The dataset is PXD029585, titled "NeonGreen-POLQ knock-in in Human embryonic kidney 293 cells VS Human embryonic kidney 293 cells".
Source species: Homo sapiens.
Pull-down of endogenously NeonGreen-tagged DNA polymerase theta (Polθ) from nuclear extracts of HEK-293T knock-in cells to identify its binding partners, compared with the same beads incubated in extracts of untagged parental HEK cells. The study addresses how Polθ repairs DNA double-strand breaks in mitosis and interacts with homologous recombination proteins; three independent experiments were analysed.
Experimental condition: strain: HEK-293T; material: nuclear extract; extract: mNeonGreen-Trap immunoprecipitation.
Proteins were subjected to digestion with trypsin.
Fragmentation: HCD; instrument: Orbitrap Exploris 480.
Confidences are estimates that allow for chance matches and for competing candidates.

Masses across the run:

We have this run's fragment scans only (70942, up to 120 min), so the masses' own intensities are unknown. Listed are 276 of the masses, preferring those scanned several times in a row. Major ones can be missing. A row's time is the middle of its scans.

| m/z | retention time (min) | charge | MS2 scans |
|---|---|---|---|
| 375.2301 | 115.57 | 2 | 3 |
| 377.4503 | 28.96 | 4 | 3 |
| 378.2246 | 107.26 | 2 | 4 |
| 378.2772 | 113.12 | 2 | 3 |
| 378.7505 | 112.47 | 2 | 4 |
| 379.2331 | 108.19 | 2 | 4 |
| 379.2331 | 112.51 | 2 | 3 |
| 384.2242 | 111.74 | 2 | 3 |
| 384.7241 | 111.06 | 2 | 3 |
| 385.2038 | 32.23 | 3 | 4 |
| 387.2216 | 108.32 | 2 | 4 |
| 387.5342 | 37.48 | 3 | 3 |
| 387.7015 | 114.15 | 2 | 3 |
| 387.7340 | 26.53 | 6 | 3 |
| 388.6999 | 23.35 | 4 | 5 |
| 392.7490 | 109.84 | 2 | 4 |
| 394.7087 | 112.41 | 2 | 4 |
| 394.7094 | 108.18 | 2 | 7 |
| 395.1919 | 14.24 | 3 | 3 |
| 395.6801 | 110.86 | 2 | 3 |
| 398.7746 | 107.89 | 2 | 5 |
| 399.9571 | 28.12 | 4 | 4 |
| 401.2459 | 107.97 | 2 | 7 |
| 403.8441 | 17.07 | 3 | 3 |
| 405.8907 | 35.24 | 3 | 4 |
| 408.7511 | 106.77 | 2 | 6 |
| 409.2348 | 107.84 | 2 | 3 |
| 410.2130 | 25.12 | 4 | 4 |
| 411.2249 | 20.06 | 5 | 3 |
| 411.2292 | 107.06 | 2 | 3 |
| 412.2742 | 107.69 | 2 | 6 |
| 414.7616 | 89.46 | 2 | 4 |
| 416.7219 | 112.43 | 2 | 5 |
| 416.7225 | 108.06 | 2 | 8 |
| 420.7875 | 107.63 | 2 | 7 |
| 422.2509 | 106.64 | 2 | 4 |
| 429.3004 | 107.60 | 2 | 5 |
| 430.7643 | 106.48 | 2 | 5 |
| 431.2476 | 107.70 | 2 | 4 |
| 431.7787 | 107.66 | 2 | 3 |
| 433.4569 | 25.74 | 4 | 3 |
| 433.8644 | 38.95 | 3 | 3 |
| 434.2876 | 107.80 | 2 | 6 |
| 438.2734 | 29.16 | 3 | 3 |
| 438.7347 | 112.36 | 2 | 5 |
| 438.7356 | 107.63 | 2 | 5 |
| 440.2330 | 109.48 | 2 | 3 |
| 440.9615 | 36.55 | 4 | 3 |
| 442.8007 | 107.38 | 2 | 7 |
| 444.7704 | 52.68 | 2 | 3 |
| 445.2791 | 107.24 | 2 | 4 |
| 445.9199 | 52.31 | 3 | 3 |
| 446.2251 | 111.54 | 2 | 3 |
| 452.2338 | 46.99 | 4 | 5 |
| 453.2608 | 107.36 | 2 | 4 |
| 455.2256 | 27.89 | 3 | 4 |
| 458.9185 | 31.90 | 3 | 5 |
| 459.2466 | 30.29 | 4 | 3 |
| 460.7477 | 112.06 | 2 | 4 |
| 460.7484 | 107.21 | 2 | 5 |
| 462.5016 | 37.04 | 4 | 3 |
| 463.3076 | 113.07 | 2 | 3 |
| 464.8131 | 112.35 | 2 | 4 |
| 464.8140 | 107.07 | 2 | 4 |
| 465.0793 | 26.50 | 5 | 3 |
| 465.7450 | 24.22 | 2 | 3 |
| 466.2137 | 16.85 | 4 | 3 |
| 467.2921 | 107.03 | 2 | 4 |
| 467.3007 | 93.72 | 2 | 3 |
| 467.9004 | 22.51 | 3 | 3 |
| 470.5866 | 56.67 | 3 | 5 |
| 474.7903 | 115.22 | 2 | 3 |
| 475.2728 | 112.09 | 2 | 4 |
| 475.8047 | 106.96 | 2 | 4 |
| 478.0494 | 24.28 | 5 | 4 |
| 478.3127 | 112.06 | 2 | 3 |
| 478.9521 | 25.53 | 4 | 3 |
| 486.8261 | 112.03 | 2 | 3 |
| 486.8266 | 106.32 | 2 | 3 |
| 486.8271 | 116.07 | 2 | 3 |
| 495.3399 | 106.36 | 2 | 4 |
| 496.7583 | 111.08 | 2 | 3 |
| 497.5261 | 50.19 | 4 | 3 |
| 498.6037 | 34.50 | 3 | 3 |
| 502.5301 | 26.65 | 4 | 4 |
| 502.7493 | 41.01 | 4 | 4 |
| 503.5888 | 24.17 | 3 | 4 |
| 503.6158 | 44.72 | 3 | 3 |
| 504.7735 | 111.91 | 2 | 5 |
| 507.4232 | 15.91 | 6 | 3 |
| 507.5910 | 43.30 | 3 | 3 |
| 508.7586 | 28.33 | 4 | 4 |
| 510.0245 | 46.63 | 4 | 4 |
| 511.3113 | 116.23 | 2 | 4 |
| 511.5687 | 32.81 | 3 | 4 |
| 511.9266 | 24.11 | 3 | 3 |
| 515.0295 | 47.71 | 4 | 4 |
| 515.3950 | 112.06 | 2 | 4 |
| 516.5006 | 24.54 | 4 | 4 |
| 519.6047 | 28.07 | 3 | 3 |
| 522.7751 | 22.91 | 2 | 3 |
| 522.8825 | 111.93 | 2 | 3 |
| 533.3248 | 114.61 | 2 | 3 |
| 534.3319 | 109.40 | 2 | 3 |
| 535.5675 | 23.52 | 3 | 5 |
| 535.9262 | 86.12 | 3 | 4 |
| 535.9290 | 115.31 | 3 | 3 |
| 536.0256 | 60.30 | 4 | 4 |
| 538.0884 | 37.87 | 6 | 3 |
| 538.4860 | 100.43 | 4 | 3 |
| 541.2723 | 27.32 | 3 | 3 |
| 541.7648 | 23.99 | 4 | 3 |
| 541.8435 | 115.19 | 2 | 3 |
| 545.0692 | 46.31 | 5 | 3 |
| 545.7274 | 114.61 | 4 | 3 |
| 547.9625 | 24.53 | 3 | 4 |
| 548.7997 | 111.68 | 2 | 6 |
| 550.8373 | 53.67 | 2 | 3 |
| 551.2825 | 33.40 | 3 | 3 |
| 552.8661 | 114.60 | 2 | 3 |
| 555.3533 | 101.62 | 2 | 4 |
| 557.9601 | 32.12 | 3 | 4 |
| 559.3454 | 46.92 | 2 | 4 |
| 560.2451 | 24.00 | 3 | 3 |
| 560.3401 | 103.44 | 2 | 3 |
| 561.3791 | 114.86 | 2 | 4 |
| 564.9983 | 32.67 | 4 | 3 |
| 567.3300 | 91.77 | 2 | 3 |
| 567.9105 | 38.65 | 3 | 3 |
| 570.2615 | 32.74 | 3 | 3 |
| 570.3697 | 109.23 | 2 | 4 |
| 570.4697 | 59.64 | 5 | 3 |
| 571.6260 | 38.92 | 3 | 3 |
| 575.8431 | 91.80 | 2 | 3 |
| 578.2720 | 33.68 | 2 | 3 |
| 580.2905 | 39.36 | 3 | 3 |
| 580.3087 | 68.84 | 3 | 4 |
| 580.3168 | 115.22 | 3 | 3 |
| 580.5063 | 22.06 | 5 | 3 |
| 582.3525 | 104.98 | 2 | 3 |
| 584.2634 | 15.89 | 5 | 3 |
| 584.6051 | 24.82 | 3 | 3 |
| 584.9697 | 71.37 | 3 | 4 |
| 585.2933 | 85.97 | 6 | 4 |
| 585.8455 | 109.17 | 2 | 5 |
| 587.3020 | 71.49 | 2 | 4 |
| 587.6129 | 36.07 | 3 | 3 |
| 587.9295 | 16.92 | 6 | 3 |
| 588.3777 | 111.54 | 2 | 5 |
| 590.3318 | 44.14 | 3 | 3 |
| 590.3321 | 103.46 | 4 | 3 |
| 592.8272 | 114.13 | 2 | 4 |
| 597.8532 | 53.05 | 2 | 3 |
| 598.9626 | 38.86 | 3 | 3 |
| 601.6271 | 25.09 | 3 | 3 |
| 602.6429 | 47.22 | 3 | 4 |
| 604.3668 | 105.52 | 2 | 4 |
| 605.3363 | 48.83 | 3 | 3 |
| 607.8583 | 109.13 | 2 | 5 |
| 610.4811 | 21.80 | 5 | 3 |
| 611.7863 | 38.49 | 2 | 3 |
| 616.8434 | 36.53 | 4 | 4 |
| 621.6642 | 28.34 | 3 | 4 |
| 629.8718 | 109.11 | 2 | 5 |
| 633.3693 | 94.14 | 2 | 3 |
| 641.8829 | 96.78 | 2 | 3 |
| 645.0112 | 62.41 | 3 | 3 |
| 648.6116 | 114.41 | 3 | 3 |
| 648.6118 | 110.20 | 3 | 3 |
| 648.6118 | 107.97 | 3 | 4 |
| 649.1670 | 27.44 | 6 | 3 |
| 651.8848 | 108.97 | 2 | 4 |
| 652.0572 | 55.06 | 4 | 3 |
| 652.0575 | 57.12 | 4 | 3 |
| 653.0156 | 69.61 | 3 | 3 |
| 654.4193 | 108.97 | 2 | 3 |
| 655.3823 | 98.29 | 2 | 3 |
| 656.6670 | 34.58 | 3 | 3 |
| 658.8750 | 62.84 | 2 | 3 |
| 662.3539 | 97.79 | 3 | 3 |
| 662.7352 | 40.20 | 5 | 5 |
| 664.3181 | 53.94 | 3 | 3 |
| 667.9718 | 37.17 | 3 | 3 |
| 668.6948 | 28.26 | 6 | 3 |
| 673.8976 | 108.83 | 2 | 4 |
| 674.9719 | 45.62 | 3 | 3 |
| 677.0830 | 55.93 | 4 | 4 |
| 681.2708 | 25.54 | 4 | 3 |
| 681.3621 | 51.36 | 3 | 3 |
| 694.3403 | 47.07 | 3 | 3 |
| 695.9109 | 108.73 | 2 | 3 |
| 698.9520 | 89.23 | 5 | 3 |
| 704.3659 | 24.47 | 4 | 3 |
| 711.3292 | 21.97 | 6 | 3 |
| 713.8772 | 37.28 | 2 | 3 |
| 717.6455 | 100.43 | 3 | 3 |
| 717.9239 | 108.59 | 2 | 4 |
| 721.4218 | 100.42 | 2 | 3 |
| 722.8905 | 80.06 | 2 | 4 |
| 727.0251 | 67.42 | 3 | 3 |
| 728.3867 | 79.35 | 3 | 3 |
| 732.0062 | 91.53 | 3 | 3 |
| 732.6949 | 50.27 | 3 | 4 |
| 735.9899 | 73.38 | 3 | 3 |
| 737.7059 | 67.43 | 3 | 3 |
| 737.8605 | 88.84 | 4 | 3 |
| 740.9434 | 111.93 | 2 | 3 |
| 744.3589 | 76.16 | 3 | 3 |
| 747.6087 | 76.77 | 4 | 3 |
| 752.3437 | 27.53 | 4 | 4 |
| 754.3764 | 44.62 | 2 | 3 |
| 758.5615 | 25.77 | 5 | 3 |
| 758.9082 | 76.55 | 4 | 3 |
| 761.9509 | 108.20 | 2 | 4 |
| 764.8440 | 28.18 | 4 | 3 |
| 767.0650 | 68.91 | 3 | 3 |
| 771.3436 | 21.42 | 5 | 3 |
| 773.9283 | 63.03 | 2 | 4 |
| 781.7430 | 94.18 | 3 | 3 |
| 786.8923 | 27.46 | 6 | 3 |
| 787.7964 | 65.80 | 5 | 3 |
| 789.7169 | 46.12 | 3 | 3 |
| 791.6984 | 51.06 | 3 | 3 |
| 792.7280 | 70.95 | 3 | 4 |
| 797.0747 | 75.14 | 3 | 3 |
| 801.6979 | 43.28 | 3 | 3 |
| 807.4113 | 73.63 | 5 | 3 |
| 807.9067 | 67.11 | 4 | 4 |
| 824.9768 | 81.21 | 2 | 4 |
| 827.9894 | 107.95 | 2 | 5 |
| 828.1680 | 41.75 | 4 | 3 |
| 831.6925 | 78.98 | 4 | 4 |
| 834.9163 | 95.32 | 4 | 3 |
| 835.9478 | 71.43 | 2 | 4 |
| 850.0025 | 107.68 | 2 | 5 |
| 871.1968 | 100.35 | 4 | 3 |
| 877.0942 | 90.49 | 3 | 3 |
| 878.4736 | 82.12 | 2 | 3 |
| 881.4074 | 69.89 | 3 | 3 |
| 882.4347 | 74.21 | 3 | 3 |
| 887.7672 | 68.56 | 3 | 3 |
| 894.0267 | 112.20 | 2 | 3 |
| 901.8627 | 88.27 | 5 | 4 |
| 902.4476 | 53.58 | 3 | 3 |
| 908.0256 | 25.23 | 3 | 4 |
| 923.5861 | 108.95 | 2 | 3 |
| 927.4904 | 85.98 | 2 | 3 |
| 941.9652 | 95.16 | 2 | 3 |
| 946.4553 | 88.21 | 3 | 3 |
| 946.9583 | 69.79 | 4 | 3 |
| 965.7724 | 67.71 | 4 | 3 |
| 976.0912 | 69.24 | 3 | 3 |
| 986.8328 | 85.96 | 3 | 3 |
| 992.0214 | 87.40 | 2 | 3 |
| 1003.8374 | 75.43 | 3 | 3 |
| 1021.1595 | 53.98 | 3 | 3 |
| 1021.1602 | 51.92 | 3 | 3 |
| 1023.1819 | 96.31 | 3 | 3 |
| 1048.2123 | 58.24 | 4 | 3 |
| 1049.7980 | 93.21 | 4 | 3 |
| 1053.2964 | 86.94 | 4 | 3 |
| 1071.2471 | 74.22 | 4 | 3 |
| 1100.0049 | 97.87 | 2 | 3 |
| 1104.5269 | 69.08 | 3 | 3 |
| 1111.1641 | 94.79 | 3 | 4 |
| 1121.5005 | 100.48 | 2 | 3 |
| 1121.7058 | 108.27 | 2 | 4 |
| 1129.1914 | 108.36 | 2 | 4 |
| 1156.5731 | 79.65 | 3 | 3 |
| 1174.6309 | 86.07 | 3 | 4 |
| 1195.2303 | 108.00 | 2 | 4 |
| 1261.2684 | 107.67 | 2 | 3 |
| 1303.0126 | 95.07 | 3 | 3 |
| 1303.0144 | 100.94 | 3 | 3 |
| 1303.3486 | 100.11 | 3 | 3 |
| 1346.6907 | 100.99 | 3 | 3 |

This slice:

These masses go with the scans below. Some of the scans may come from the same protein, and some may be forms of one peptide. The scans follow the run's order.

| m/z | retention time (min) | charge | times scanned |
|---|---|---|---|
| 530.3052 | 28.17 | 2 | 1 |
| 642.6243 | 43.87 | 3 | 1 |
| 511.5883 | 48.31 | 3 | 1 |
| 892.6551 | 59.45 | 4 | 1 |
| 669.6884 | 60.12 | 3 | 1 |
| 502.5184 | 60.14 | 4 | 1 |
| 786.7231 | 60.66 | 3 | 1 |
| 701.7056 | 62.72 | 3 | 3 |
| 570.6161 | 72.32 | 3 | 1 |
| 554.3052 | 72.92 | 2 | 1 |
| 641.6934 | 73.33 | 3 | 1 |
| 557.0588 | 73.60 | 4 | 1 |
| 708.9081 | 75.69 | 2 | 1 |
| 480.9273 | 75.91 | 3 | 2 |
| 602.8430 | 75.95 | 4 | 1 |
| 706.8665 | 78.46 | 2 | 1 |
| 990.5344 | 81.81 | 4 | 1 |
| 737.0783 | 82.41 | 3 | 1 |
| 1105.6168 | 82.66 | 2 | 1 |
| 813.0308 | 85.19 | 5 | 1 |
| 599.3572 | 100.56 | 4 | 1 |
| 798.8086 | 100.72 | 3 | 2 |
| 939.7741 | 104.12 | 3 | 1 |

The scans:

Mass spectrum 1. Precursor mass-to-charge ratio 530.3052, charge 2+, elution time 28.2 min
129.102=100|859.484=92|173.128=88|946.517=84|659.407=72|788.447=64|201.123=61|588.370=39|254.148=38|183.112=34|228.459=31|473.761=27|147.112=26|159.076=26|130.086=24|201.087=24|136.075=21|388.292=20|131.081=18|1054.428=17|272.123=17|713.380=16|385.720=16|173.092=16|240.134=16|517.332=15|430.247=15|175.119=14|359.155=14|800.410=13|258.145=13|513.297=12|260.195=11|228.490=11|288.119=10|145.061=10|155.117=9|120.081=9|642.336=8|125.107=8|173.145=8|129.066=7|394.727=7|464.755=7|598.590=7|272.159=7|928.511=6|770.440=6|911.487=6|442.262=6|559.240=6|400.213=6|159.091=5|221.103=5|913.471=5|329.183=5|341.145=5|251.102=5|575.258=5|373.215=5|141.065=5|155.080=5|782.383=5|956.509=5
Fragment annotation: y1-H2O at 129.102, y1-NH3 at 130.086, internal-SA-CO at 131.081, internal-SA-H2O at 141.065, y1 at 147.112, internal-SA at 159.076, internal-AE-CO at 173.092, a2 at 173.128, b2-H2O at 183.112, internal-AE at 201.087, b2 at 201.123, internal-EK-H2O at 240.134, b3-H2O at 254.148, internal-EK at 258.145, y2 at 260.195, internal-AEA at 272.123, b3 at 272.159, internal-SAE at 288.119, internal-AEK at 329.183, internal-SAEA at 359.155, y7-H2O 2+ at 385.720, y3 at 388.292, y7 2+ at 394.727, y8 2+ at 430.247, internal-AEKL at 442.262, y9-H2O 2+ at 464.755, y9 2+ at 473.761, y4 at 517.332, y5 at 588.370, y6 at 659.407, y7-H2O at 770.440, y7 at 788.447, b8 at 800.410, y8 at 859.484, y9-H2O at 928.511, y9 at 946.517
Proposed sequence: LSAEAAEKLK
Confidence in the match: 99%
Runners-up: none found
Source protein: DNA replication licensing factor MCM5 (MCM5, P33992)

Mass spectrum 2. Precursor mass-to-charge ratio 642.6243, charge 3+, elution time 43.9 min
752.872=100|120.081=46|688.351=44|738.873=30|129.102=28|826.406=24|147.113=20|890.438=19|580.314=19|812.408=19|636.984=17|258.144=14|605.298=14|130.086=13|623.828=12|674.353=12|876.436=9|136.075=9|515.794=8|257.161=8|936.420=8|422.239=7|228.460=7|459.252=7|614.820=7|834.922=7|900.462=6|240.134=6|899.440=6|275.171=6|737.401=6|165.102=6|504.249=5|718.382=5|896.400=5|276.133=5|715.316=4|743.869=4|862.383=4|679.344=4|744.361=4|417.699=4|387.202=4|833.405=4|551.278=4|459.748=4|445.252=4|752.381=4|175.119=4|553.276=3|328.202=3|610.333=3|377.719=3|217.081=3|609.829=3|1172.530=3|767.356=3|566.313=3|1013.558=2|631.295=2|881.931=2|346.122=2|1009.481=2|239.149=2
Fragment annotation: imm(F) at 120.081, y1 at 175.119, y4 at 504.249, y5 at 605.298, b7 at 715.316, y6 at 718.382, y7 at 833.405, b8 at 862.383, y8 at 936.420
Proposed sequence: FSHQASGFQCDLTTNNR
Confidence in the match: 90%
Runners-up: none found
Source protein: Poly(A) RNA polymerase, mitochondrial (MTPAP, Q9NVV4)
Looks chimeric with: RREQLAYLESEEFQK (3+, m/z 642.66): y1 at 147.113, y2 at 275.171, y3 at 422.239, y4 at 551.278, y6 at 767.356, y7 at 896.400, y8 at 1009.481

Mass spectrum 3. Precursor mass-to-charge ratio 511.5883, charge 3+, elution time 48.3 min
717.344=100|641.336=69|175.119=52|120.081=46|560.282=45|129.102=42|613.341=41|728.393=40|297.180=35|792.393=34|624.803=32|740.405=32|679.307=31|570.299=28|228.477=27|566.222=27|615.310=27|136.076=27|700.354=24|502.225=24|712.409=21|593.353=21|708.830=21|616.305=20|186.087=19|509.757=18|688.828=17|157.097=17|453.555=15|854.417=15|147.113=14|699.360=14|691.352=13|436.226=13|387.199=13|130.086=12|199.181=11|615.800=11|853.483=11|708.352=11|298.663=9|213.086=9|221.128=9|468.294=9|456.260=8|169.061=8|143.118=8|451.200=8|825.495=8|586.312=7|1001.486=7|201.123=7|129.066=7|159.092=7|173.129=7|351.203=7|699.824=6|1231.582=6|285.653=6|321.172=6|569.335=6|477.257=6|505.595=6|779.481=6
Fragment annotation: imm(F) at 120.081, a2 at 129.102, imm(Y) at 136.076, b2 at 157.097, y1 at 175.119, internal-GQ at 186.087, y4 2+ at 297.180, y6 2+ at 436.226, y3-NH3 at 477.257, y7 2+ at 509.757, y8 2+ at 560.282, y4 at 593.353, y9-H2O 2+ at 615.800, y9 2+ at 624.803, y10 2+ at 688.828, y5-NH3 at 691.352, y11-NH3 2+ at 708.830, y11 2+ at 717.344, y6-NH3 at 854.417, y7-NH3 at 1001.486, y9-NH3 at 1231.582
Proposed sequence: VGQETFYDVYRR
Confidence in the match: 99%
Runners-up: none found
Source protein: Ubiquinol-cytochrome c reductase complex assembly factor 5 (UQCC5, Q8WVI0)

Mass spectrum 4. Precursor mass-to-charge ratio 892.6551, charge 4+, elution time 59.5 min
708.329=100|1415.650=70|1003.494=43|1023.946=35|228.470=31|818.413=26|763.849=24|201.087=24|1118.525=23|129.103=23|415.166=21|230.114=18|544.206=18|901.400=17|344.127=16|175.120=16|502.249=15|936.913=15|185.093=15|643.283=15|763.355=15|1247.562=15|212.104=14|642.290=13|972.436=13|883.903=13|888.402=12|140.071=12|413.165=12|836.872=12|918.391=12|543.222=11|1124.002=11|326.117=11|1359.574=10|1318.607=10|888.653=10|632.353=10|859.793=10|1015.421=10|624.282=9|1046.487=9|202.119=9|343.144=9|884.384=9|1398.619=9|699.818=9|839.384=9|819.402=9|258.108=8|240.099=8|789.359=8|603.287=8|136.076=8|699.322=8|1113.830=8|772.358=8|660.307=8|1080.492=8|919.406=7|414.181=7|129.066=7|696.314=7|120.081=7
Fragment annotation: imm(F) at 120.081, y1 at 175.120, internal-AE at 201.087, a2 at 202.119, b2-H2O at 212.104, b2 at 230.114, internal-EQ-H2O at 240.099, internal-EQ at 258.108, b3-H2O at 343.144, b3-NH3 at 344.127, internal-PAED at 413.165, b4-H2O at 414.181, b4-NH3 at 415.166, y9 2+ at 502.249, b5-H2O at 543.222, b5-NH3 at 544.206, y11 2+ at 624.282, y5 at 632.353, b6-H2O at 642.290, b6-NH3 at 643.283, b6 at 660.307, b12-NH3 2+ at 696.314, y13-H2O 2+ at 699.322, y13-NH3 2+ at 699.818, y13 2+ at 708.329, y14-H2O 2+ at 763.355, y14-NH3 2+ at 763.849, y14 2+ at 772.358, b7-H2O at 789.359, y7 at 818.413, y15 2+ at 836.872, b15-H2O 2+ at 839.384, b16 2+ at 883.903, parent-NH3 4+ at 888.402, parent-NH3 4+ isotope at 888.653, y16 2+ at 901.400, b8-H2O at 918.391, y17 2+ at 936.913, y18 2+ at 972.436, y9 at 1003.494, y19-NH3 2+ at 1015.421, y19 2+ at 1023.946, b9-H2O at 1046.487, y20 2+ at 1080.492, y10 at 1118.525, y21 2+ at 1124.002, y11 at 1247.562, y12 at 1318.607, y13-NH3 at 1398.619, y13 at 1415.650
Proposed sequence: QTMAEVFEKEQSICAAEEQPAEDGQGETNKNR
Confidence in the match: 99%
Runners-up: none found
Source protein: Translocation protein SEC63 homolog (SEC63, Q9UGP8)

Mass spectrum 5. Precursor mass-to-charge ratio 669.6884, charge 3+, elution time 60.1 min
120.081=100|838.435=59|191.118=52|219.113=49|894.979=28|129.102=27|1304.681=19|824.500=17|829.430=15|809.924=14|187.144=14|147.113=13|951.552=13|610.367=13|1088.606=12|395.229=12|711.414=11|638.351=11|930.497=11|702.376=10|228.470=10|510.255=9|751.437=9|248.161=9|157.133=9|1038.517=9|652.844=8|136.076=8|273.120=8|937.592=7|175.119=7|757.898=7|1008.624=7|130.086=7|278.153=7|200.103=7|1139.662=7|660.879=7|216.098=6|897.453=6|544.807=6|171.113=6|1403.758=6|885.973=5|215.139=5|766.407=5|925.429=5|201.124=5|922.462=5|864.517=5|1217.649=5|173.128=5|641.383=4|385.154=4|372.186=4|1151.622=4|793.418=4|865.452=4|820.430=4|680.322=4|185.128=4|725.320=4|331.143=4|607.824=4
Fragment annotation: imm(F) at 120.081, y1-H2O at 129.102, y1-NH3 at 130.086, y1 at 147.113, internal-AI-CO at 157.133, internal-IG at 171.113, internal-SI-CO at 173.128, internal-AI at 185.128, a2 at 191.118, internal-SI at 201.124, internal-SQ at 216.098, b2 at 219.113, y2 at 248.161, internal-GSQ at 273.120, internal-GSQV at 372.186, y3 at 395.229, y4 at 510.255, y9 2+ at 544.807, y5 at 638.351, y11 2+ at 652.844, y12 2+ at 702.376, y6 at 751.437, y13-NH3 2+ at 757.898, y13 2+ at 766.407, y14 2+ at 809.924, y15-H2O 2+ at 829.430, y15 2+ at 838.435, y7 at 864.517, y16-H2O 2+ at 885.973, y16 2+ at 894.979, b17-NH3 2+ at 922.462, y17 2+ at 930.497, y8 at 951.552, y9 at 1088.606, y10 at 1217.649, y11 at 1304.681, y12 at 1403.758
Proposed sequence: FAIGSQVSEHSIIKDFTK
Confidence in the match: 99%
Runners-up: none found
Source protein: DNA replication licensing factor MCM5 (MCM5, P33992)
Looks chimeric with: QAMAILTPAVPAR (2+, m/z 669.88): y1 at 175.119, b2 at 200.103, b3 at 331.143, y6 at 610.367, y7 at 711.414, y8 at 824.500, y10 at 1008.624, y11 at 1139.662

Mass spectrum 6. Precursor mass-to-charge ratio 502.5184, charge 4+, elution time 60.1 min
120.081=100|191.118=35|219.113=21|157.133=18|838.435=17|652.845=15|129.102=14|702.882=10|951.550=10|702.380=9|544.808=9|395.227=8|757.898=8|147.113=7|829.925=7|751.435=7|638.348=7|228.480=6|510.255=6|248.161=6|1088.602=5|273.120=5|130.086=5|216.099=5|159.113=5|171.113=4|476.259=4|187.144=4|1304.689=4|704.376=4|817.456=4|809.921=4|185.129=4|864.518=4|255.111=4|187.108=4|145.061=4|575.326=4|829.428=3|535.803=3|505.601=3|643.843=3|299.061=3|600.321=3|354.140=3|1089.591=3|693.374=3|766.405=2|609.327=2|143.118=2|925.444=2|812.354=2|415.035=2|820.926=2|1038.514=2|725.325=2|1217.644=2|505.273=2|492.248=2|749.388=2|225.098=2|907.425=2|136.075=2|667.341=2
Same neutral mass as scan 5, at another charge and at about the same time. Shared peaks include scan 5's y9 2+, y10, y11, y11 2+, y12 2+, y13 2+, y14 2+ and y15 2+.
Fragment annotation: imm(F) at 120.081, y1-H2O at 129.102, y1-NH3 at 130.086, internal-IG-CO at 143.118, internal-GS at 145.061, y1 at 147.113, internal-AI-CO at 157.133, internal-VS-CO at 159.113, internal-IG at 171.113, internal-AI at 185.129, internal-VS at 187.108, a2 at 191.118, internal-SQ at 216.099, b2 at 219.113, internal-HS at 225.098, y2 at 248.161, internal-GSQ-H2O at 255.111, internal-GSQ at 273.120, internal-SEH at 354.140, y3 at 395.227, y4-H2O at 492.248, y4 at 510.255, y9-H2O 2+ at 535.803, y9 2+ at 544.808, y10-H2O 2+ at 600.321, y10 2+ at 609.327, y5 at 638.348, y11-H2O 2+ at 643.843, y11 2+ at 652.845, y12-H2O 2+ at 693.374, y12 2+ at 702.380, y12 2+ isotope at 702.882, y6 at 751.435, y13-NH3 2+ at 757.898, y13 2+ at 766.405, y14 2+ at 809.921, y15-H2O 2+ at 829.428, y15-NH3 2+ at 829.925, y15 2+ at 838.435, y7 at 864.518, y8 at 951.550, b10-H2O at 1038.514, y9 at 1088.602, y10 at 1217.644, y11 at 1304.689
Proposed sequence: FAIGSQVSEHSIIKDFTK
Confidence in the match: 99%
Runners-up: none found
Source protein: DNA replication licensing factor MCM5 (MCM5, P33992)

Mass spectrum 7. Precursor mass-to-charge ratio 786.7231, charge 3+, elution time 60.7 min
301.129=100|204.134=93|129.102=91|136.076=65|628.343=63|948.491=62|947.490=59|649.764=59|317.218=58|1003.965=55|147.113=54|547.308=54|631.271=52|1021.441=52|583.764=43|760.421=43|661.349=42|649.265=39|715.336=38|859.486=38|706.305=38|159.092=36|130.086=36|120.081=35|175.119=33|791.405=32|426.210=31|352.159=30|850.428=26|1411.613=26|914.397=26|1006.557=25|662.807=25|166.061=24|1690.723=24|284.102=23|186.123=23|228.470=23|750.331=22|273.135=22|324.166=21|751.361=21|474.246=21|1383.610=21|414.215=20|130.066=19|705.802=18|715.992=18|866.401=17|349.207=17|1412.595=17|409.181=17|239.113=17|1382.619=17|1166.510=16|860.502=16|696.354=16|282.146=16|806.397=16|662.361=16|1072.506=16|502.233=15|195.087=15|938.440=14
Fragment annotation: imm(F) at 120.081, y1-H2O at 129.102, y1-NH3 at 130.086, imm(Y) at 136.076, y1 at 147.113, imm(W) at 159.092, a2 at 273.135, b2 at 301.129, internal-SVH at 324.166, y3 at 349.207, b3 at 414.215, b7 2+ at 426.210, y5 at 547.308, b10 2+ at 583.764, y6 at 661.349, b12 2+ at 750.331, y7 at 760.421, y8 at 859.486, y9 at 1006.557, b10 at 1166.510
Proposed sequence: YHINSVHAEDWFVVNPTTTK
Confidence in the match: 99%
Runners-up: none found
Source protein: Zinc finger protein 512 (ZNF512, Q96ME7)

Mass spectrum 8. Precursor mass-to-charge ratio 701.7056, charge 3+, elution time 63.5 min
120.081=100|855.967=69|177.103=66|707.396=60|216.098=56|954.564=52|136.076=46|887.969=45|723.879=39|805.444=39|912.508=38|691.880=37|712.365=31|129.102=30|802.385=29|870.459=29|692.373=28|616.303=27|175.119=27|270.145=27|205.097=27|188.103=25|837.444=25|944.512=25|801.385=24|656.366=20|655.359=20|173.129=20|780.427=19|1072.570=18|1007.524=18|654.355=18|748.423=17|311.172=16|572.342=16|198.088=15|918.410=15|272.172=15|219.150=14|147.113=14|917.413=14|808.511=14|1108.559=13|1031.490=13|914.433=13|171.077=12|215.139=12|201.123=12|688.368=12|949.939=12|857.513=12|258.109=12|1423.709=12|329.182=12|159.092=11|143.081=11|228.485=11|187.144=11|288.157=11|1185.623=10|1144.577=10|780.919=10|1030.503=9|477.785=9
Fragment annotation: imm(Y) at 136.076, y1 at 175.119, a2 at 188.103, b2-H2O at 198.088, b2 at 216.098, y2 at 272.172, b3-H2O at 311.172, b3 at 329.182, y12-CH4SO 2+ at 656.366, y12 2+ at 688.368, y13-CH4SO 2+ at 691.880, y13 2+ at 723.879, y14-CH4SO 2+ at 748.423, y14 2+ at 780.427, y15-CH4SO 2+ at 805.444, y15 2+ at 837.444, y16-CH4SO 2+ at 855.967, y16 2+ at 887.969, y17-CH4SO 2+ at 912.508, y17 2+ at 944.512, y10 at 1072.570
Proposed sequence: NTLTNIAM(ox)RPGLEGYALPR
Confidence in the match: 99%
Runners-up: none found
Source protein: DNA replication licensing factor MCM5 (MCM5, P33992)

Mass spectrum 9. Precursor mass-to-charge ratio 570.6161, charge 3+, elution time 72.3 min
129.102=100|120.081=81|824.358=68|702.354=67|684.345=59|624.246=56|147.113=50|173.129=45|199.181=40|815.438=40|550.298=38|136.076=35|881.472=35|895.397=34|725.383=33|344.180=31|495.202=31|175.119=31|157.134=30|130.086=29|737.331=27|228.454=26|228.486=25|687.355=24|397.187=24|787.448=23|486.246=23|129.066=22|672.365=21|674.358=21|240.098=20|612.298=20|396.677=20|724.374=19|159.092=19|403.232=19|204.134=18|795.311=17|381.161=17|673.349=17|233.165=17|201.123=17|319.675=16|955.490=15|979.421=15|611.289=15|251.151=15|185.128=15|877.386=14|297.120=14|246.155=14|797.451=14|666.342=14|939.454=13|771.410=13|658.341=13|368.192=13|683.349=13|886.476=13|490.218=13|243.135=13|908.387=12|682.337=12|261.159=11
Fragment annotation: imm(F) at 120.081, y1-H2O at 129.102, y1-NH3 at 130.086, y1 at 147.113, y3 at 381.161, b4-H2O at 486.246, y4 at 495.202, y5 at 624.246, a6 at 674.358, b6-H2O at 684.345, b6 at 702.354, y6 at 737.331, a7 at 787.448, b7 at 815.438, y7 at 824.358, y8-H2O at 877.386, b8 at 886.476, y8 at 895.397, b9-H2O at 955.490
Proposed sequence: EFRAPTLASLENCMK
Confidence in the match: 99%
Runners-up: none found
Source protein: Translocation protein SEC63 homolog (SEC63, Q9UGP8)

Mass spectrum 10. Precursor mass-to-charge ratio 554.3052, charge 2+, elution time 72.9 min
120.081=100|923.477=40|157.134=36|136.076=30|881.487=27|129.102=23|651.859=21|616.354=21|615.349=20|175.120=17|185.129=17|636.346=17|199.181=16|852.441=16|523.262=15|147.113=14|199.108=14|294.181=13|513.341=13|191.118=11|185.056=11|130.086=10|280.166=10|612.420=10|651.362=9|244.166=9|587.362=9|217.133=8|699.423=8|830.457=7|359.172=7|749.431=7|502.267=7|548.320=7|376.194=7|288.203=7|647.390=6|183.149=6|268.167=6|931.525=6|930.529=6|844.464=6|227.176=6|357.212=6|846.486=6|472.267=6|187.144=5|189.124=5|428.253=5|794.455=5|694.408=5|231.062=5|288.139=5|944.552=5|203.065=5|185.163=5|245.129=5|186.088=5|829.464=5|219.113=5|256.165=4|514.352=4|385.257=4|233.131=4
Fragment annotation: imm(F) at 120.081, a2 at 157.134, y1 at 175.120, b2 at 185.129, b3 at 256.165, internal-IAC at 288.139, b4 at 359.172, y4 at 376.194, y5 at 523.262, y6 at 636.346, y7 at 749.431, y8 at 852.441, y9 at 923.477
Proposed sequence: AIACLLFGGSR
Confidence in the match: 99%
Runners-up: none found
Source protein: DNA replication licensing factor MCM5 (MCM5, P33992)
Looks chimeric with: ILSFVYPIR (2+, m/z 554.33): b2 at 227.176, y2 at 288.203, y3 at 385.257, y4 at 548.320, y5 at 647.390, y6 at 794.455, y7 at 881.487

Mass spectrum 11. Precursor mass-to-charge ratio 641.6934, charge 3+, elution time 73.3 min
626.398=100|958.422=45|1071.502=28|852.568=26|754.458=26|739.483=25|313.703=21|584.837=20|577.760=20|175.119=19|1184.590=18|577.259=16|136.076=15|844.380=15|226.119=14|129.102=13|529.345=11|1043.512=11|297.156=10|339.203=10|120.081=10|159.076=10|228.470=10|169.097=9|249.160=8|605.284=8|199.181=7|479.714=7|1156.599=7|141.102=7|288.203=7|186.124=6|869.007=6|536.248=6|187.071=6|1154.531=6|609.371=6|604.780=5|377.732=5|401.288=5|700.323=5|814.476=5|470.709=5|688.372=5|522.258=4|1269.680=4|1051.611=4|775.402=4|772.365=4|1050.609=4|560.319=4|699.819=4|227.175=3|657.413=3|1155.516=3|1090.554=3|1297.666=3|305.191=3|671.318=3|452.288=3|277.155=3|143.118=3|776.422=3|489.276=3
Fragment annotation: a2 at 159.076, y1 at 175.119, b2 at 187.071, internal-IL-CO at 199.181, internal-PQ at 226.119, internal-IL at 227.175, y2 at 288.203, y5-NH3 2+ at 305.191, y5 2+ at 313.703, internal-IPQ at 339.203, y3 at 401.288, internal-LIPQ at 452.288, b9-H2O 2+ at 470.709, b9 2+ at 479.714, y4 at 529.345, y5-NH3 at 609.371, y5 at 626.398, y6 at 739.483, b8 at 844.380, y7 at 852.568, y15 2+ at 869.007, b9 at 958.422, a10 at 1043.512, b10 at 1071.502, a11 at 1156.599, b11 at 1184.590, a12 at 1269.680, b12 at 1297.666
Proposed sequence: DATSRPTDNILIPQLIR
Confidence in the match: 99%
Runners-up: none found
Source protein: Translocation protein SEC63 homolog (SEC63, Q9UGP8)

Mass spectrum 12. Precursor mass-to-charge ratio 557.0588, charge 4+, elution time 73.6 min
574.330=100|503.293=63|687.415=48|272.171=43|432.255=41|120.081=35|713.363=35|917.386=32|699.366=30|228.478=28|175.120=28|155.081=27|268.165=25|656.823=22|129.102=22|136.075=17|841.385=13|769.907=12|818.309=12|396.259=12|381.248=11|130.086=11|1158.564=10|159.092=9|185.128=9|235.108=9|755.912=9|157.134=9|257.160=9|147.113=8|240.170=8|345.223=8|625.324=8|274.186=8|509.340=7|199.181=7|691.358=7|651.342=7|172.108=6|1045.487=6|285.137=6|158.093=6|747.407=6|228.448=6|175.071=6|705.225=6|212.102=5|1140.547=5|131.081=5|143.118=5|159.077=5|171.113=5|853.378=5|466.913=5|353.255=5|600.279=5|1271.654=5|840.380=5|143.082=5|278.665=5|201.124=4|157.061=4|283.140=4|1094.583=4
Fragment annotation: internal-AS-CO at 131.081, internal-AA at 143.082, internal-GI-CO at 143.118, internal-PG at 155.081, internal-IA-CO at 157.134, y1-NH3 at 158.093, internal-AS at 159.077, internal-GI at 171.113, a2 at 175.071, y1 at 175.120, internal-IA at 185.128, y2-NH3 at 257.160, internal-IPG at 268.165, y2 at 274.186, y6-H2O 2+ at 278.665, y3 at 345.223, internal-IPGI at 381.248, internal-KIPG at 396.259, y4 at 432.255, y5 at 503.293, y6 at 574.330, b19 3+ at 651.342, b12 2+ at 656.823, y7 at 687.415, b6 at 705.225, b13 2+ at 713.363, b14 2+ at 769.907, b7 at 818.309, b8 at 917.386, b9 at 1045.487, b10-H2O at 1140.547, b10 at 1158.564
Proposed sequence: SDMM(ox)SHLVKIPGIIIAASAVR
Confidence in the match: 55%
Runners-up: SDM(ox)MSHLVKIPGIIIAASAVR 45%
The peaks do not settle the modification site.
Source protein: DNA replication licensing factor MCM5 (MCM5, P33992)

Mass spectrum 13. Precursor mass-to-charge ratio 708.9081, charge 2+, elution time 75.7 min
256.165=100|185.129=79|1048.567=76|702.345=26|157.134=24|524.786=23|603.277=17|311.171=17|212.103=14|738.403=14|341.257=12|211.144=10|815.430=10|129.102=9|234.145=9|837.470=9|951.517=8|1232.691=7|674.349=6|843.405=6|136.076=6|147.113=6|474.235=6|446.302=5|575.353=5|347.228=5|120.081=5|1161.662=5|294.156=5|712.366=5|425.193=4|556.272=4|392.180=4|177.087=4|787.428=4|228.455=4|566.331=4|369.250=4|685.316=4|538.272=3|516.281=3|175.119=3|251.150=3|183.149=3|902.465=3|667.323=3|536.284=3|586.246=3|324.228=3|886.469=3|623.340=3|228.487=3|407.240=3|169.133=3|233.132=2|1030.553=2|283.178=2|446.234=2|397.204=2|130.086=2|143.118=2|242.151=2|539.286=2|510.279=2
Fragment annotation: y1-H2O at 129.102, y1-NH3 at 130.086, imm(Y) at 136.076, y1 at 147.113, a2 at 157.134, internal-LP-CO at 183.149, b2 at 185.129, internal-LP at 211.144, internal-PN at 212.103, y2 at 234.145, b3 at 256.165, internal-PNV at 311.171, a4 at 341.257, y3 at 347.228, b4 at 369.250, internal-VYE at 392.180, y4 at 446.302, internal-PNVY at 474.235, y9 2+ at 524.786, internal-PNVYE at 603.277, internal-PNVYEV at 702.345, y6 at 738.403, y7 at 837.470, y8 at 951.517, y9-H2O at 1030.553, y9 at 1048.567, y10 at 1161.662, y11 at 1232.691
Proposed sequence: LAALPNVYEVISK
Confidence in the match: 99%
Runners-up: none found
Source protein: DNA replication licensing factor MCM5 (MCM5, P33992)

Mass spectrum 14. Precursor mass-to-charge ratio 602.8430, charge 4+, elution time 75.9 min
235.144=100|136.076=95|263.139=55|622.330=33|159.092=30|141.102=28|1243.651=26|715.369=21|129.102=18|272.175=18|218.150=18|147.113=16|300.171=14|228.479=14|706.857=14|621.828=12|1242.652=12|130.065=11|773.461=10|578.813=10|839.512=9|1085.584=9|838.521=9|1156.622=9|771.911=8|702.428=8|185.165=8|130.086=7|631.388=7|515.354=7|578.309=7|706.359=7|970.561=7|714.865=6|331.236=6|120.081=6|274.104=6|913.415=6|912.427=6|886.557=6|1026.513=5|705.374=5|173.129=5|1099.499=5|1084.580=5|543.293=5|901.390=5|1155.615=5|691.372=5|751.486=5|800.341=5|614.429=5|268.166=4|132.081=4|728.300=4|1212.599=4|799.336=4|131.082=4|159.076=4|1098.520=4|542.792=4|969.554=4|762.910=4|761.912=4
Fragment annotation: y1-H2O at 129.102, y1-NH3 at 130.086, y1 at 147.113, y2 at 218.150, b18 3+ at 622.330, y6 at 631.388, y7 at 702.428, b13 2+ at 705.374, b14 2+ at 761.912, y8 at 773.461, y9 at 886.557, b8 at 901.390
Proposed sequence: SDMMSHLVKIPGIIIAASAVRAK
Confidence in the match: 90%
Runners-up: none found
Source protein: DNA replication licensing factor MCM5 (MCM5, P33992)
Looks chimeric with: YVIWSADMSHVALLAK (3+, m/z 601.99): b2 at 263.139, y3 at 331.236, y5 at 515.354, y7 at 751.486, y9 at 969.554, y10 at 1084.580, y11 at 1155.615, y12 at 1242.652

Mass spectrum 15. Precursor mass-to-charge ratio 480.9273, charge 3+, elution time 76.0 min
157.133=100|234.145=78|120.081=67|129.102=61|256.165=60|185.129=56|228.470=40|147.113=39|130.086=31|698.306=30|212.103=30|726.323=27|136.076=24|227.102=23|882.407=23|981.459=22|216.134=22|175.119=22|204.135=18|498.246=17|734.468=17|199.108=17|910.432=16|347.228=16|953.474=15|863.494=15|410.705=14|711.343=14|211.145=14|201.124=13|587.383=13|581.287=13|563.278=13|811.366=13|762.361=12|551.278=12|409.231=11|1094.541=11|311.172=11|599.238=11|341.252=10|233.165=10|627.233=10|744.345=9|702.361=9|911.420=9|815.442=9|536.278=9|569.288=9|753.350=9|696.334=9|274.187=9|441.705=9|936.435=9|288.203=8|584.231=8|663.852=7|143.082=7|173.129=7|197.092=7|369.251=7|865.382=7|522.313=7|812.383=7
Compared with scan 13, this peptide measures about 23.96 Da heavier. The peaks in common include that scan's b2, b3, b4, y1, y2 and y3. Shifted by that mass: scan 13's y6 to 762.361.
Fragment annotation: y1-H2O at 129.102, y1-NH3 at 130.086, imm(Y) at 136.076, y1 at 147.113, a2 at 157.133, b2 at 185.129, y2-H2O at 216.134, y2 at 234.145, b3 at 256.165, internal-PNV at 311.172, a4 at 341.252, y3 at 347.228, b4 at 369.251, y5-H2O at 581.287, internal-PNVYE(al) at 627.233, y6-H2O at 744.345, y6 at 762.361, b10 at 1094.541
Proposed sequence: LAALPNVYEVISK, carrying an aluminium ion in place of three protons (+23.958 Da) at an undetermined site
Confidence in the match: 90%
Runners-up: none found
Source protein: DNA replication licensing factor MCM5 (MCM5, P33992)

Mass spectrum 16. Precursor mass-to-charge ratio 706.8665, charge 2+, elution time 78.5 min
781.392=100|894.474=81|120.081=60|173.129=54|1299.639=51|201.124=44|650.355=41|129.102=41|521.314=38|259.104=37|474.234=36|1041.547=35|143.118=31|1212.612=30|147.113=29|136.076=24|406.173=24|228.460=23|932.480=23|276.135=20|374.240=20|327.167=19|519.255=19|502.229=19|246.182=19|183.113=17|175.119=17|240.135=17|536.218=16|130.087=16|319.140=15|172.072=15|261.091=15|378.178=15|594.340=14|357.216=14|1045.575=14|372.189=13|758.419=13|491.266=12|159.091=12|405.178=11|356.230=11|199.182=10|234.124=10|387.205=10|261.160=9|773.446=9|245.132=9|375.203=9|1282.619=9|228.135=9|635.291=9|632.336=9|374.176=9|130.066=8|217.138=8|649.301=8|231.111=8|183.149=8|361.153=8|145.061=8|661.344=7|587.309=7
Fragment annotation: imm(F) at 120.081, y1-H2O at 129.102, y1-NH3 at 130.087, internal-SG at 145.061, y1 at 147.113, internal-GN at 172.072, a2 at 173.129, b2-H2O at 183.113, b2 at 201.124, internal-LM-CO at 217.138, internal-QV at 228.135, b3-H2O at 240.135, internal-LM at 245.132, y2 at 246.182, internal-SGN at 259.104, internal-ME at 261.091, internal-FL at 261.160, internal-FQ at 276.135, internal-GNF at 319.140, y3-H2O at 356.230, y3-NH3 at 357.216, b4 at 372.189, internal-LME at 374.176, y3 at 374.240, internal-NFL at 375.203, internal-EFQ at 405.178, internal-SGNF at 406.173, a5 at 491.266, b5-NH3 at 502.229, b5 at 519.255, y4 at 521.314, internal-MEFQ at 536.218, b6 at 632.336, y5 at 650.355, y6 at 781.392, y7 at 894.474, y8 at 1041.547, y10 at 1212.612, y11-NH3 at 1282.619, y11 at 1299.639
Proposed sequence: ISGNFLMEFQVK
Confidence in the match: 99%
Runners-up: none found
Source protein: Poly(A) RNA polymerase, mitochondrial (MTPAP, Q9NVV4)

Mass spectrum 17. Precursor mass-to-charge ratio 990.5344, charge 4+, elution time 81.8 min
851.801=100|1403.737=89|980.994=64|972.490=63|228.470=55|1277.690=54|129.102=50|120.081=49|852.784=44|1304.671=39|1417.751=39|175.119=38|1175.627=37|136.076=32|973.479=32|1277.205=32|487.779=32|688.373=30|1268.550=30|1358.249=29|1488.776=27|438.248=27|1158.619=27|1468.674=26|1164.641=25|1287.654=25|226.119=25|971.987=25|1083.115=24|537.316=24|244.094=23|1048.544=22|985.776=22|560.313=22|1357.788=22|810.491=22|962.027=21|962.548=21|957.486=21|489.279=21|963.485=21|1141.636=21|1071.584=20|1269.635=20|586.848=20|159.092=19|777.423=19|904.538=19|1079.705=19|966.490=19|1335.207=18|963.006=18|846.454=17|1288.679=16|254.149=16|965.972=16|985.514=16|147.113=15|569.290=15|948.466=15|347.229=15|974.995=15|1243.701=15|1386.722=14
Fragment annotation: imm(F) at 120.081, imm(Y) at 136.076, y1 at 175.119, y22 3+ at 851.801, y16 2+ at 904.538, y17 2+ at 962.027, parent-NH3 4+ at 985.514, y9 at 1079.705, y19 2+ at 1083.115, b11 at 1141.636, y20 2+ at 1164.641, y22 2+ at 1277.205, b13-NH3 at 1386.722, b13 at 1403.737
Proposed sequence: RLIMVLAGASEFDPQYNKDATSRPTDNILIPQLIR isolated at M+3
Confidence in the match: 55%
Runners-up: anything else 45%
Source protein: Translocation protein SEC63 homolog (SEC63, Q9UGP8), if the peptide is right

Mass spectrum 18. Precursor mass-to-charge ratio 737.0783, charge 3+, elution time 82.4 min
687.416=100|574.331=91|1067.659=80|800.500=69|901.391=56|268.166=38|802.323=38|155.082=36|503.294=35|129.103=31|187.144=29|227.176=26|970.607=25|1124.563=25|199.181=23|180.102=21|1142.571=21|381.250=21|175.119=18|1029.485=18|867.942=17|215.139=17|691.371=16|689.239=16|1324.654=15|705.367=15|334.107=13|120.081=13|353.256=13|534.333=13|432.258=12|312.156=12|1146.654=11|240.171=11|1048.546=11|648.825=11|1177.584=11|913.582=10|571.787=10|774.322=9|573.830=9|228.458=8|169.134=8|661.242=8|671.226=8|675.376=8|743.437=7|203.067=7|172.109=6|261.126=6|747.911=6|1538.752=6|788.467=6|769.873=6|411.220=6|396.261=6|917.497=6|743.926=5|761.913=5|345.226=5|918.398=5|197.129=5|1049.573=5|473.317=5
Against scan 14, this peptide measures about 199.13 Da lighter. The peaks in common include that scan's b8, b13 2+ and b14 2+. Shifted by that mass: that scan's y6 to 432.258 (y4 here), y7 to 503.294 (y5 here), y8 to 574.331 (y6 here), y9 to 687.416 (y7 here).
Fragment annotation: internal-PG at 155.082, y1 at 175.119, internal-II-CO at 199.181, b2 at 203.067, internal-II at 227.176, internal-IPG at 268.166, b3 at 334.107, y3 at 345.226, internal-IPGI at 381.250, internal-KIPG at 396.261, y4 at 432.258, y5 at 503.294, y11 2+ at 534.333, b10 2+ at 571.787, y6 at 574.331, b12 2+ at 648.825, a6 at 661.242, b6-H2O at 671.226, y7 at 687.416, b6 at 689.239, b13 2+ at 705.367, b14 2+ at 761.913, y8 at 800.500, b7 at 802.323, b8 at 901.391, y9 at 913.582, y10 at 970.607, b9 at 1029.485, y11 at 1067.659, b10-H2O at 1124.563, b10 at 1142.571
Proposed sequence: SDMMSHLVKIPGIIIAASAVR
Confidence in the match: 99%
Runners-up: none found
Source protein: DNA replication licensing factor MCM5 (MCM5, P33992)

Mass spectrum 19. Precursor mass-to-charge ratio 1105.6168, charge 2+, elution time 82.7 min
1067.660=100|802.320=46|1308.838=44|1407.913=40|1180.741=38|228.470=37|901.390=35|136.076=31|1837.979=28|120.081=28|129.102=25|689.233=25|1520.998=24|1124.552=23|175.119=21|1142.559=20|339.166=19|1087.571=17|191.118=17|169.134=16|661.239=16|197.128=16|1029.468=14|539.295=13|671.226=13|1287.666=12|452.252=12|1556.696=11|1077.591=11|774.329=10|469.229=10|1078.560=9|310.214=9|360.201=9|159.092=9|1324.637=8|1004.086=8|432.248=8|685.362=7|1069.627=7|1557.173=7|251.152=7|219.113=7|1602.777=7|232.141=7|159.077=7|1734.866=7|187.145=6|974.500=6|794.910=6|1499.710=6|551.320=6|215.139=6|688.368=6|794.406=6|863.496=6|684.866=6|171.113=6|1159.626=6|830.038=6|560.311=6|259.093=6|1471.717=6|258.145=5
Fragment annotation: internal-AS at 159.077, internal-GI at 171.113, y1 at 175.119, internal-HL at 251.152, internal-SAV at 258.145, y4 at 432.248, a6 at 661.239, b6-H2O at 671.226, b6 at 689.233, a7 at 774.329, b7 at 802.320, b8 at 901.390, y19 2+ at 1004.086, b9 at 1029.468, y11 at 1067.660, b10-H2O at 1124.552, b10 at 1142.559, y12 at 1180.741, y13 at 1308.838, y14 at 1407.913, y15 at 1520.998
Proposed sequence: SDMMSHLVKIPGIIIAASAVR isolated at M+1
Confidence in the match: 90%
Runners-up: none found
Source protein: DNA replication licensing factor MCM5 (MCM5, P33992)

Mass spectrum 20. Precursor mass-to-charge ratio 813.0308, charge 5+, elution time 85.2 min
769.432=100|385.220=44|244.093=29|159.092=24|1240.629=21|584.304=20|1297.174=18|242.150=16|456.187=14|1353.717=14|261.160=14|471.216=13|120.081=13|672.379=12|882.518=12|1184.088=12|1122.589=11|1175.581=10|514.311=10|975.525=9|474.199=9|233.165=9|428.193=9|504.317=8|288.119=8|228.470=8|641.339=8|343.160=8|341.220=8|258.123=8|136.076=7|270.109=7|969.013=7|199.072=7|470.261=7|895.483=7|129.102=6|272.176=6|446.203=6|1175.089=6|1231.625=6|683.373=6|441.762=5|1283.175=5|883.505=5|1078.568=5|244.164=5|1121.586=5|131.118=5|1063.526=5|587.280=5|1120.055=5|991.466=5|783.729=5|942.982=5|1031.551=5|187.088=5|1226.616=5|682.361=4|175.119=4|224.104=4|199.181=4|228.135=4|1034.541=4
Fragment annotation: y1-H2O at 129.102, imm(W) at 159.092, b2-H2O at 199.072, b3-H2O at 270.109, b3 at 288.119, y7 2+ at 385.220, y8 2+ at 441.762, a4 at 446.203, b4-H2O at 456.187, b4 at 474.199, y4 at 514.311, b5 at 587.280, y6 at 672.379, b6-H2O at 682.361, y7 at 769.432, y8 at 882.518, y29 3+ at 1078.568
Proposed sequence: ESAWILQQEDTDRPSISSNRPWGLVSLLLPSAPNRK
Confidence in the match: 60%
Runners-up: anything else 40%
Source protein: Poly(A) RNA polymerase, mitochondrial (MTPAP, Q9NVV4), if the peptide is right

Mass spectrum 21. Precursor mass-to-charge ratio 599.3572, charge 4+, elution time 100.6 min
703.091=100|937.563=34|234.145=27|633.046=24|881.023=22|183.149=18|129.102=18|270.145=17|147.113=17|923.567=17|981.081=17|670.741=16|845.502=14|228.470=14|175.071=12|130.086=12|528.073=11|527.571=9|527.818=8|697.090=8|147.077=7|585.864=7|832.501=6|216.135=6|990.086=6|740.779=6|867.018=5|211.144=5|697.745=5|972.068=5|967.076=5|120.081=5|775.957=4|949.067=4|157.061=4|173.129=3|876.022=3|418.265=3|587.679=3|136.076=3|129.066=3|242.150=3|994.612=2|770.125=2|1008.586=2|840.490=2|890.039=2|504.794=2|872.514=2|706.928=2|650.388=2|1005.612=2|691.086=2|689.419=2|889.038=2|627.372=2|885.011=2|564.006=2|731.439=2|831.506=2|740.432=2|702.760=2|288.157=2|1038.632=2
Fragment annotation: y1-H2O at 129.102, y1-NH3 at 130.086, a2 at 147.077, y1 at 147.113, b2-H2O at 157.061, b2 at 175.071, internal-IP-CO at 183.149, internal-IP at 211.144, y2-H2O at 216.135, y2 at 234.145, internal-QL at 242.150, b3-H2O at 270.145, b3 at 288.157, y4 at 418.265, y19 4+ at 527.571, y19 4+ isotope at 527.818, y19 4+ 2nd isotope at 528.073, y11 2+ at 585.864, y17 3+ at 633.046, y12 2+ at 650.388, y18 3+ at 670.741, y19 3+ at 703.091, y13 2+ at 706.928, y20 3+ at 740.779, b15 2+ at 832.501, y15-NH3 2+ at 840.490, b16 2+ at 889.038, y17 2+ at 949.067, y18 2+ at 1005.612
Proposed sequence: SSIPITVRQLEAIVRIAEALSK
Confidence in the match: 99%
Runners-up: none found
Source protein: DNA replication licensing factor MCM5 (MCM5, P33992)

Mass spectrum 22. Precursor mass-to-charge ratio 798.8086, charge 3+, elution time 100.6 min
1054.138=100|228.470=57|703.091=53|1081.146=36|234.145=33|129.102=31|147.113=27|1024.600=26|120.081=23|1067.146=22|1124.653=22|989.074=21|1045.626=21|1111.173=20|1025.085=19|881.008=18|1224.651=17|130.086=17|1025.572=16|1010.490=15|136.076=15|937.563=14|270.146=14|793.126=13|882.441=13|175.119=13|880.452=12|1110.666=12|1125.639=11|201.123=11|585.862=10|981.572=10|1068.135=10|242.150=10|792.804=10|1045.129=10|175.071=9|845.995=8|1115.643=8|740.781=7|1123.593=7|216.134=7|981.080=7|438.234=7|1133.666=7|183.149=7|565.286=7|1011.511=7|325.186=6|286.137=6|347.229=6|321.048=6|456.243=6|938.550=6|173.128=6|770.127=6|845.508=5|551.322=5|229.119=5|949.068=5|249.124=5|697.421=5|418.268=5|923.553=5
Same neutral mass as scan 21, at another charge and at about the same time. The peaks in common include that scan's b2, y1, y2, y4, y11 2+, y17 2+, y19 3+ and y20 3+.
Fragment annotation: y1-H2O at 129.102, y1-NH3 at 130.086, y1 at 147.113, b2 at 175.071, y4-NH3 2+ at 201.123, y2-H2O at 216.134, y2 at 234.145, internal-QL at 242.150, b3-H2O at 270.146, y3 at 347.229, y4 at 418.268, y11 2+ at 585.862, y19 3+ at 703.091, y20 3+ at 740.781, parent-H2O 3+ at 792.804, parent-NH3 3+ at 793.126, y17 2+ at 949.068, b18 2+ at 989.074, b19 2+ at 1024.600, y19-H2O 2+ at 1045.129, y19-NH3 2+ at 1045.626, y19 2+ at 1054.138, b20 2+ at 1081.146, y20 2+ at 1110.666, y20 2+ isotope at 1111.173, b21-H2O 2+ at 1115.643, b21 2+ at 1124.653
Proposed sequence: SSIPITVRQLEAIVRIAEALSK
Confidence in the match: 90%
Runners-up: none found
Source protein: DNA replication licensing factor MCM5 (MCM5, P33992)

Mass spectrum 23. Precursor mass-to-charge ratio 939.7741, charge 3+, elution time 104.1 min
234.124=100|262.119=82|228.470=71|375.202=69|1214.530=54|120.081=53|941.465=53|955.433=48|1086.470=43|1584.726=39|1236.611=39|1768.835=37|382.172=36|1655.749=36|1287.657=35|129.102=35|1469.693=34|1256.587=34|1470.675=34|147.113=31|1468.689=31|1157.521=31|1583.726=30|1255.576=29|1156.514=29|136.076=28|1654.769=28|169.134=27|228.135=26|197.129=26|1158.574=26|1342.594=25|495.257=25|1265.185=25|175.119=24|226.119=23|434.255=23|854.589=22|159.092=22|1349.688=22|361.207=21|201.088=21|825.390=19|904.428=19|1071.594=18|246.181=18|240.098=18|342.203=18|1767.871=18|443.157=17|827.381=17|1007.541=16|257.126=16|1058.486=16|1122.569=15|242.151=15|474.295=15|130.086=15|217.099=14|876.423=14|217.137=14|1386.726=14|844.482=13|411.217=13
Fragment annotation: imm(F) at 120.081, y1 at 175.119, a2 at 234.124, b2 at 262.119, b3 at 375.202, y3 at 434.255, y6 at 825.390, y9 at 1156.514, y9 isotope at 1157.521, y10 at 1255.576, b24 2+ at 1256.587, y13 at 1468.689, y13 isotope at 1469.693, y14 at 1583.726, y14 isotope at 1584.726, y15 at 1654.769, y16 at 1767.871
Proposed sequence: NFIMEGGAMVLADGGVVCIDEFDKMR
Confidence in the match: 90%
Runners-up: none found
Source protein: DNA replication licensing factor MCM5 (MCM5, P33992)

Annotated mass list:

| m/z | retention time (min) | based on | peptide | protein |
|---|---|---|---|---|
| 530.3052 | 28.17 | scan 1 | LSAEAAEKLK | MCM5 |
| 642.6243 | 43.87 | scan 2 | FSHQASGFQCDLTTNNR | MTPAP |
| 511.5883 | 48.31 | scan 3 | VGQETFYDVYRR | UQCC5 |
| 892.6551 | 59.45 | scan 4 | QTMAEVFEKEQSICAAEEQPAEDGQGETNKNR | SEC63 |
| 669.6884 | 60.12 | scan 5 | FAIGSQVSEHSIIKDFTK | MCM5 |
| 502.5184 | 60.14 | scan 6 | FAIGSQVSEHSIIKDFTK | MCM5 |
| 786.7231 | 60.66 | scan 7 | YHINSVHAEDWFVVNPTTTK | ZNF512 |
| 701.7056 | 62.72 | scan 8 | NTLTNIAM(ox)RPGLEGYALPR | MCM5 |
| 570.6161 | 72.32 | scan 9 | EFRAPTLASLENCMK | SEC63 |
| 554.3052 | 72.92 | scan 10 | AIACLLFGGSR | MCM5 |
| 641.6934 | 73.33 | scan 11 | DATSRPTDNILIPQLIR | SEC63 |
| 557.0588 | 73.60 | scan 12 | SDMM(ox)SHLVKIPGIIIAASAVR (site uncertain) | MCM5 |
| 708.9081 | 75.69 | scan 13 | LAALPNVYEVISK | MCM5 |
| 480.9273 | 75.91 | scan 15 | LAALPNVYEVISK plus an aluminium ion in place of three protons (+23.958 Da), site not determined | MCM5 |
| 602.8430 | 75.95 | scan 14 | SDMMSHLVKIPGIIIAASAVRAK | MCM5 |
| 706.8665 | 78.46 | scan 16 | ISGNFLMEFQVK | MTPAP |
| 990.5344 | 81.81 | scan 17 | RLIMVLAGASEFDPQYNKDATSRPTDNILIPQLIR isolated at M+3 (uncertain) | SEC63, if the peptide is right |
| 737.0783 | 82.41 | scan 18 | SDMMSHLVKIPGIIIAASAVR | MCM5 |
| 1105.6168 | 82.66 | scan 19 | SDMMSHLVKIPGIIIAASAVR isolated at M+1 | MCM5 |
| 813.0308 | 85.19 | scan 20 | ESAWILQQEDTDRPSISSNRPWGLVSLLLPSAPNRK (uncertain) | MTPAP, if the peptide is right |
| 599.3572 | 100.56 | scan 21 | SSIPITVRQLEAIVRIAEALSK | MCM5 |
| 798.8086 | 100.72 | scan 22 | SSIPITVRQLEAIVRIAEALSK | MCM5 |
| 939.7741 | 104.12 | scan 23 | NFIMEGGAMVLADGGVVCIDEFDKMR | MCM5 |

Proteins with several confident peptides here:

- Scans 1, 5, 6, 8, 10, 12, 13, 14, 15, 18, 19, 21, 22 and 23: 9 peptides of DNA replication licensing factor MCM5 (MCM5, P33992). These scans cover residues 142-164, 177-195, 325-337, 352-362, 426-451, 574-583, 604-625 and 683-700 of its 734 residues.
- Scans 2 and 16: 2 peptides of Poly(A) RNA polymerase, mitochondrial (MTPAP, Q9NVV4). These scans cover residues 261-272 and 315-331 of its 582 residues. Scan 20 may belong here too.
- Scans 4, 9 and 11: 3 peptides of Translocation protein SEC63 homolog (SEC63, Q9UGP8). These scans cover residues 263-279, 354-368 and 477-508 of its 760 residues. Scan 17 may belong here too.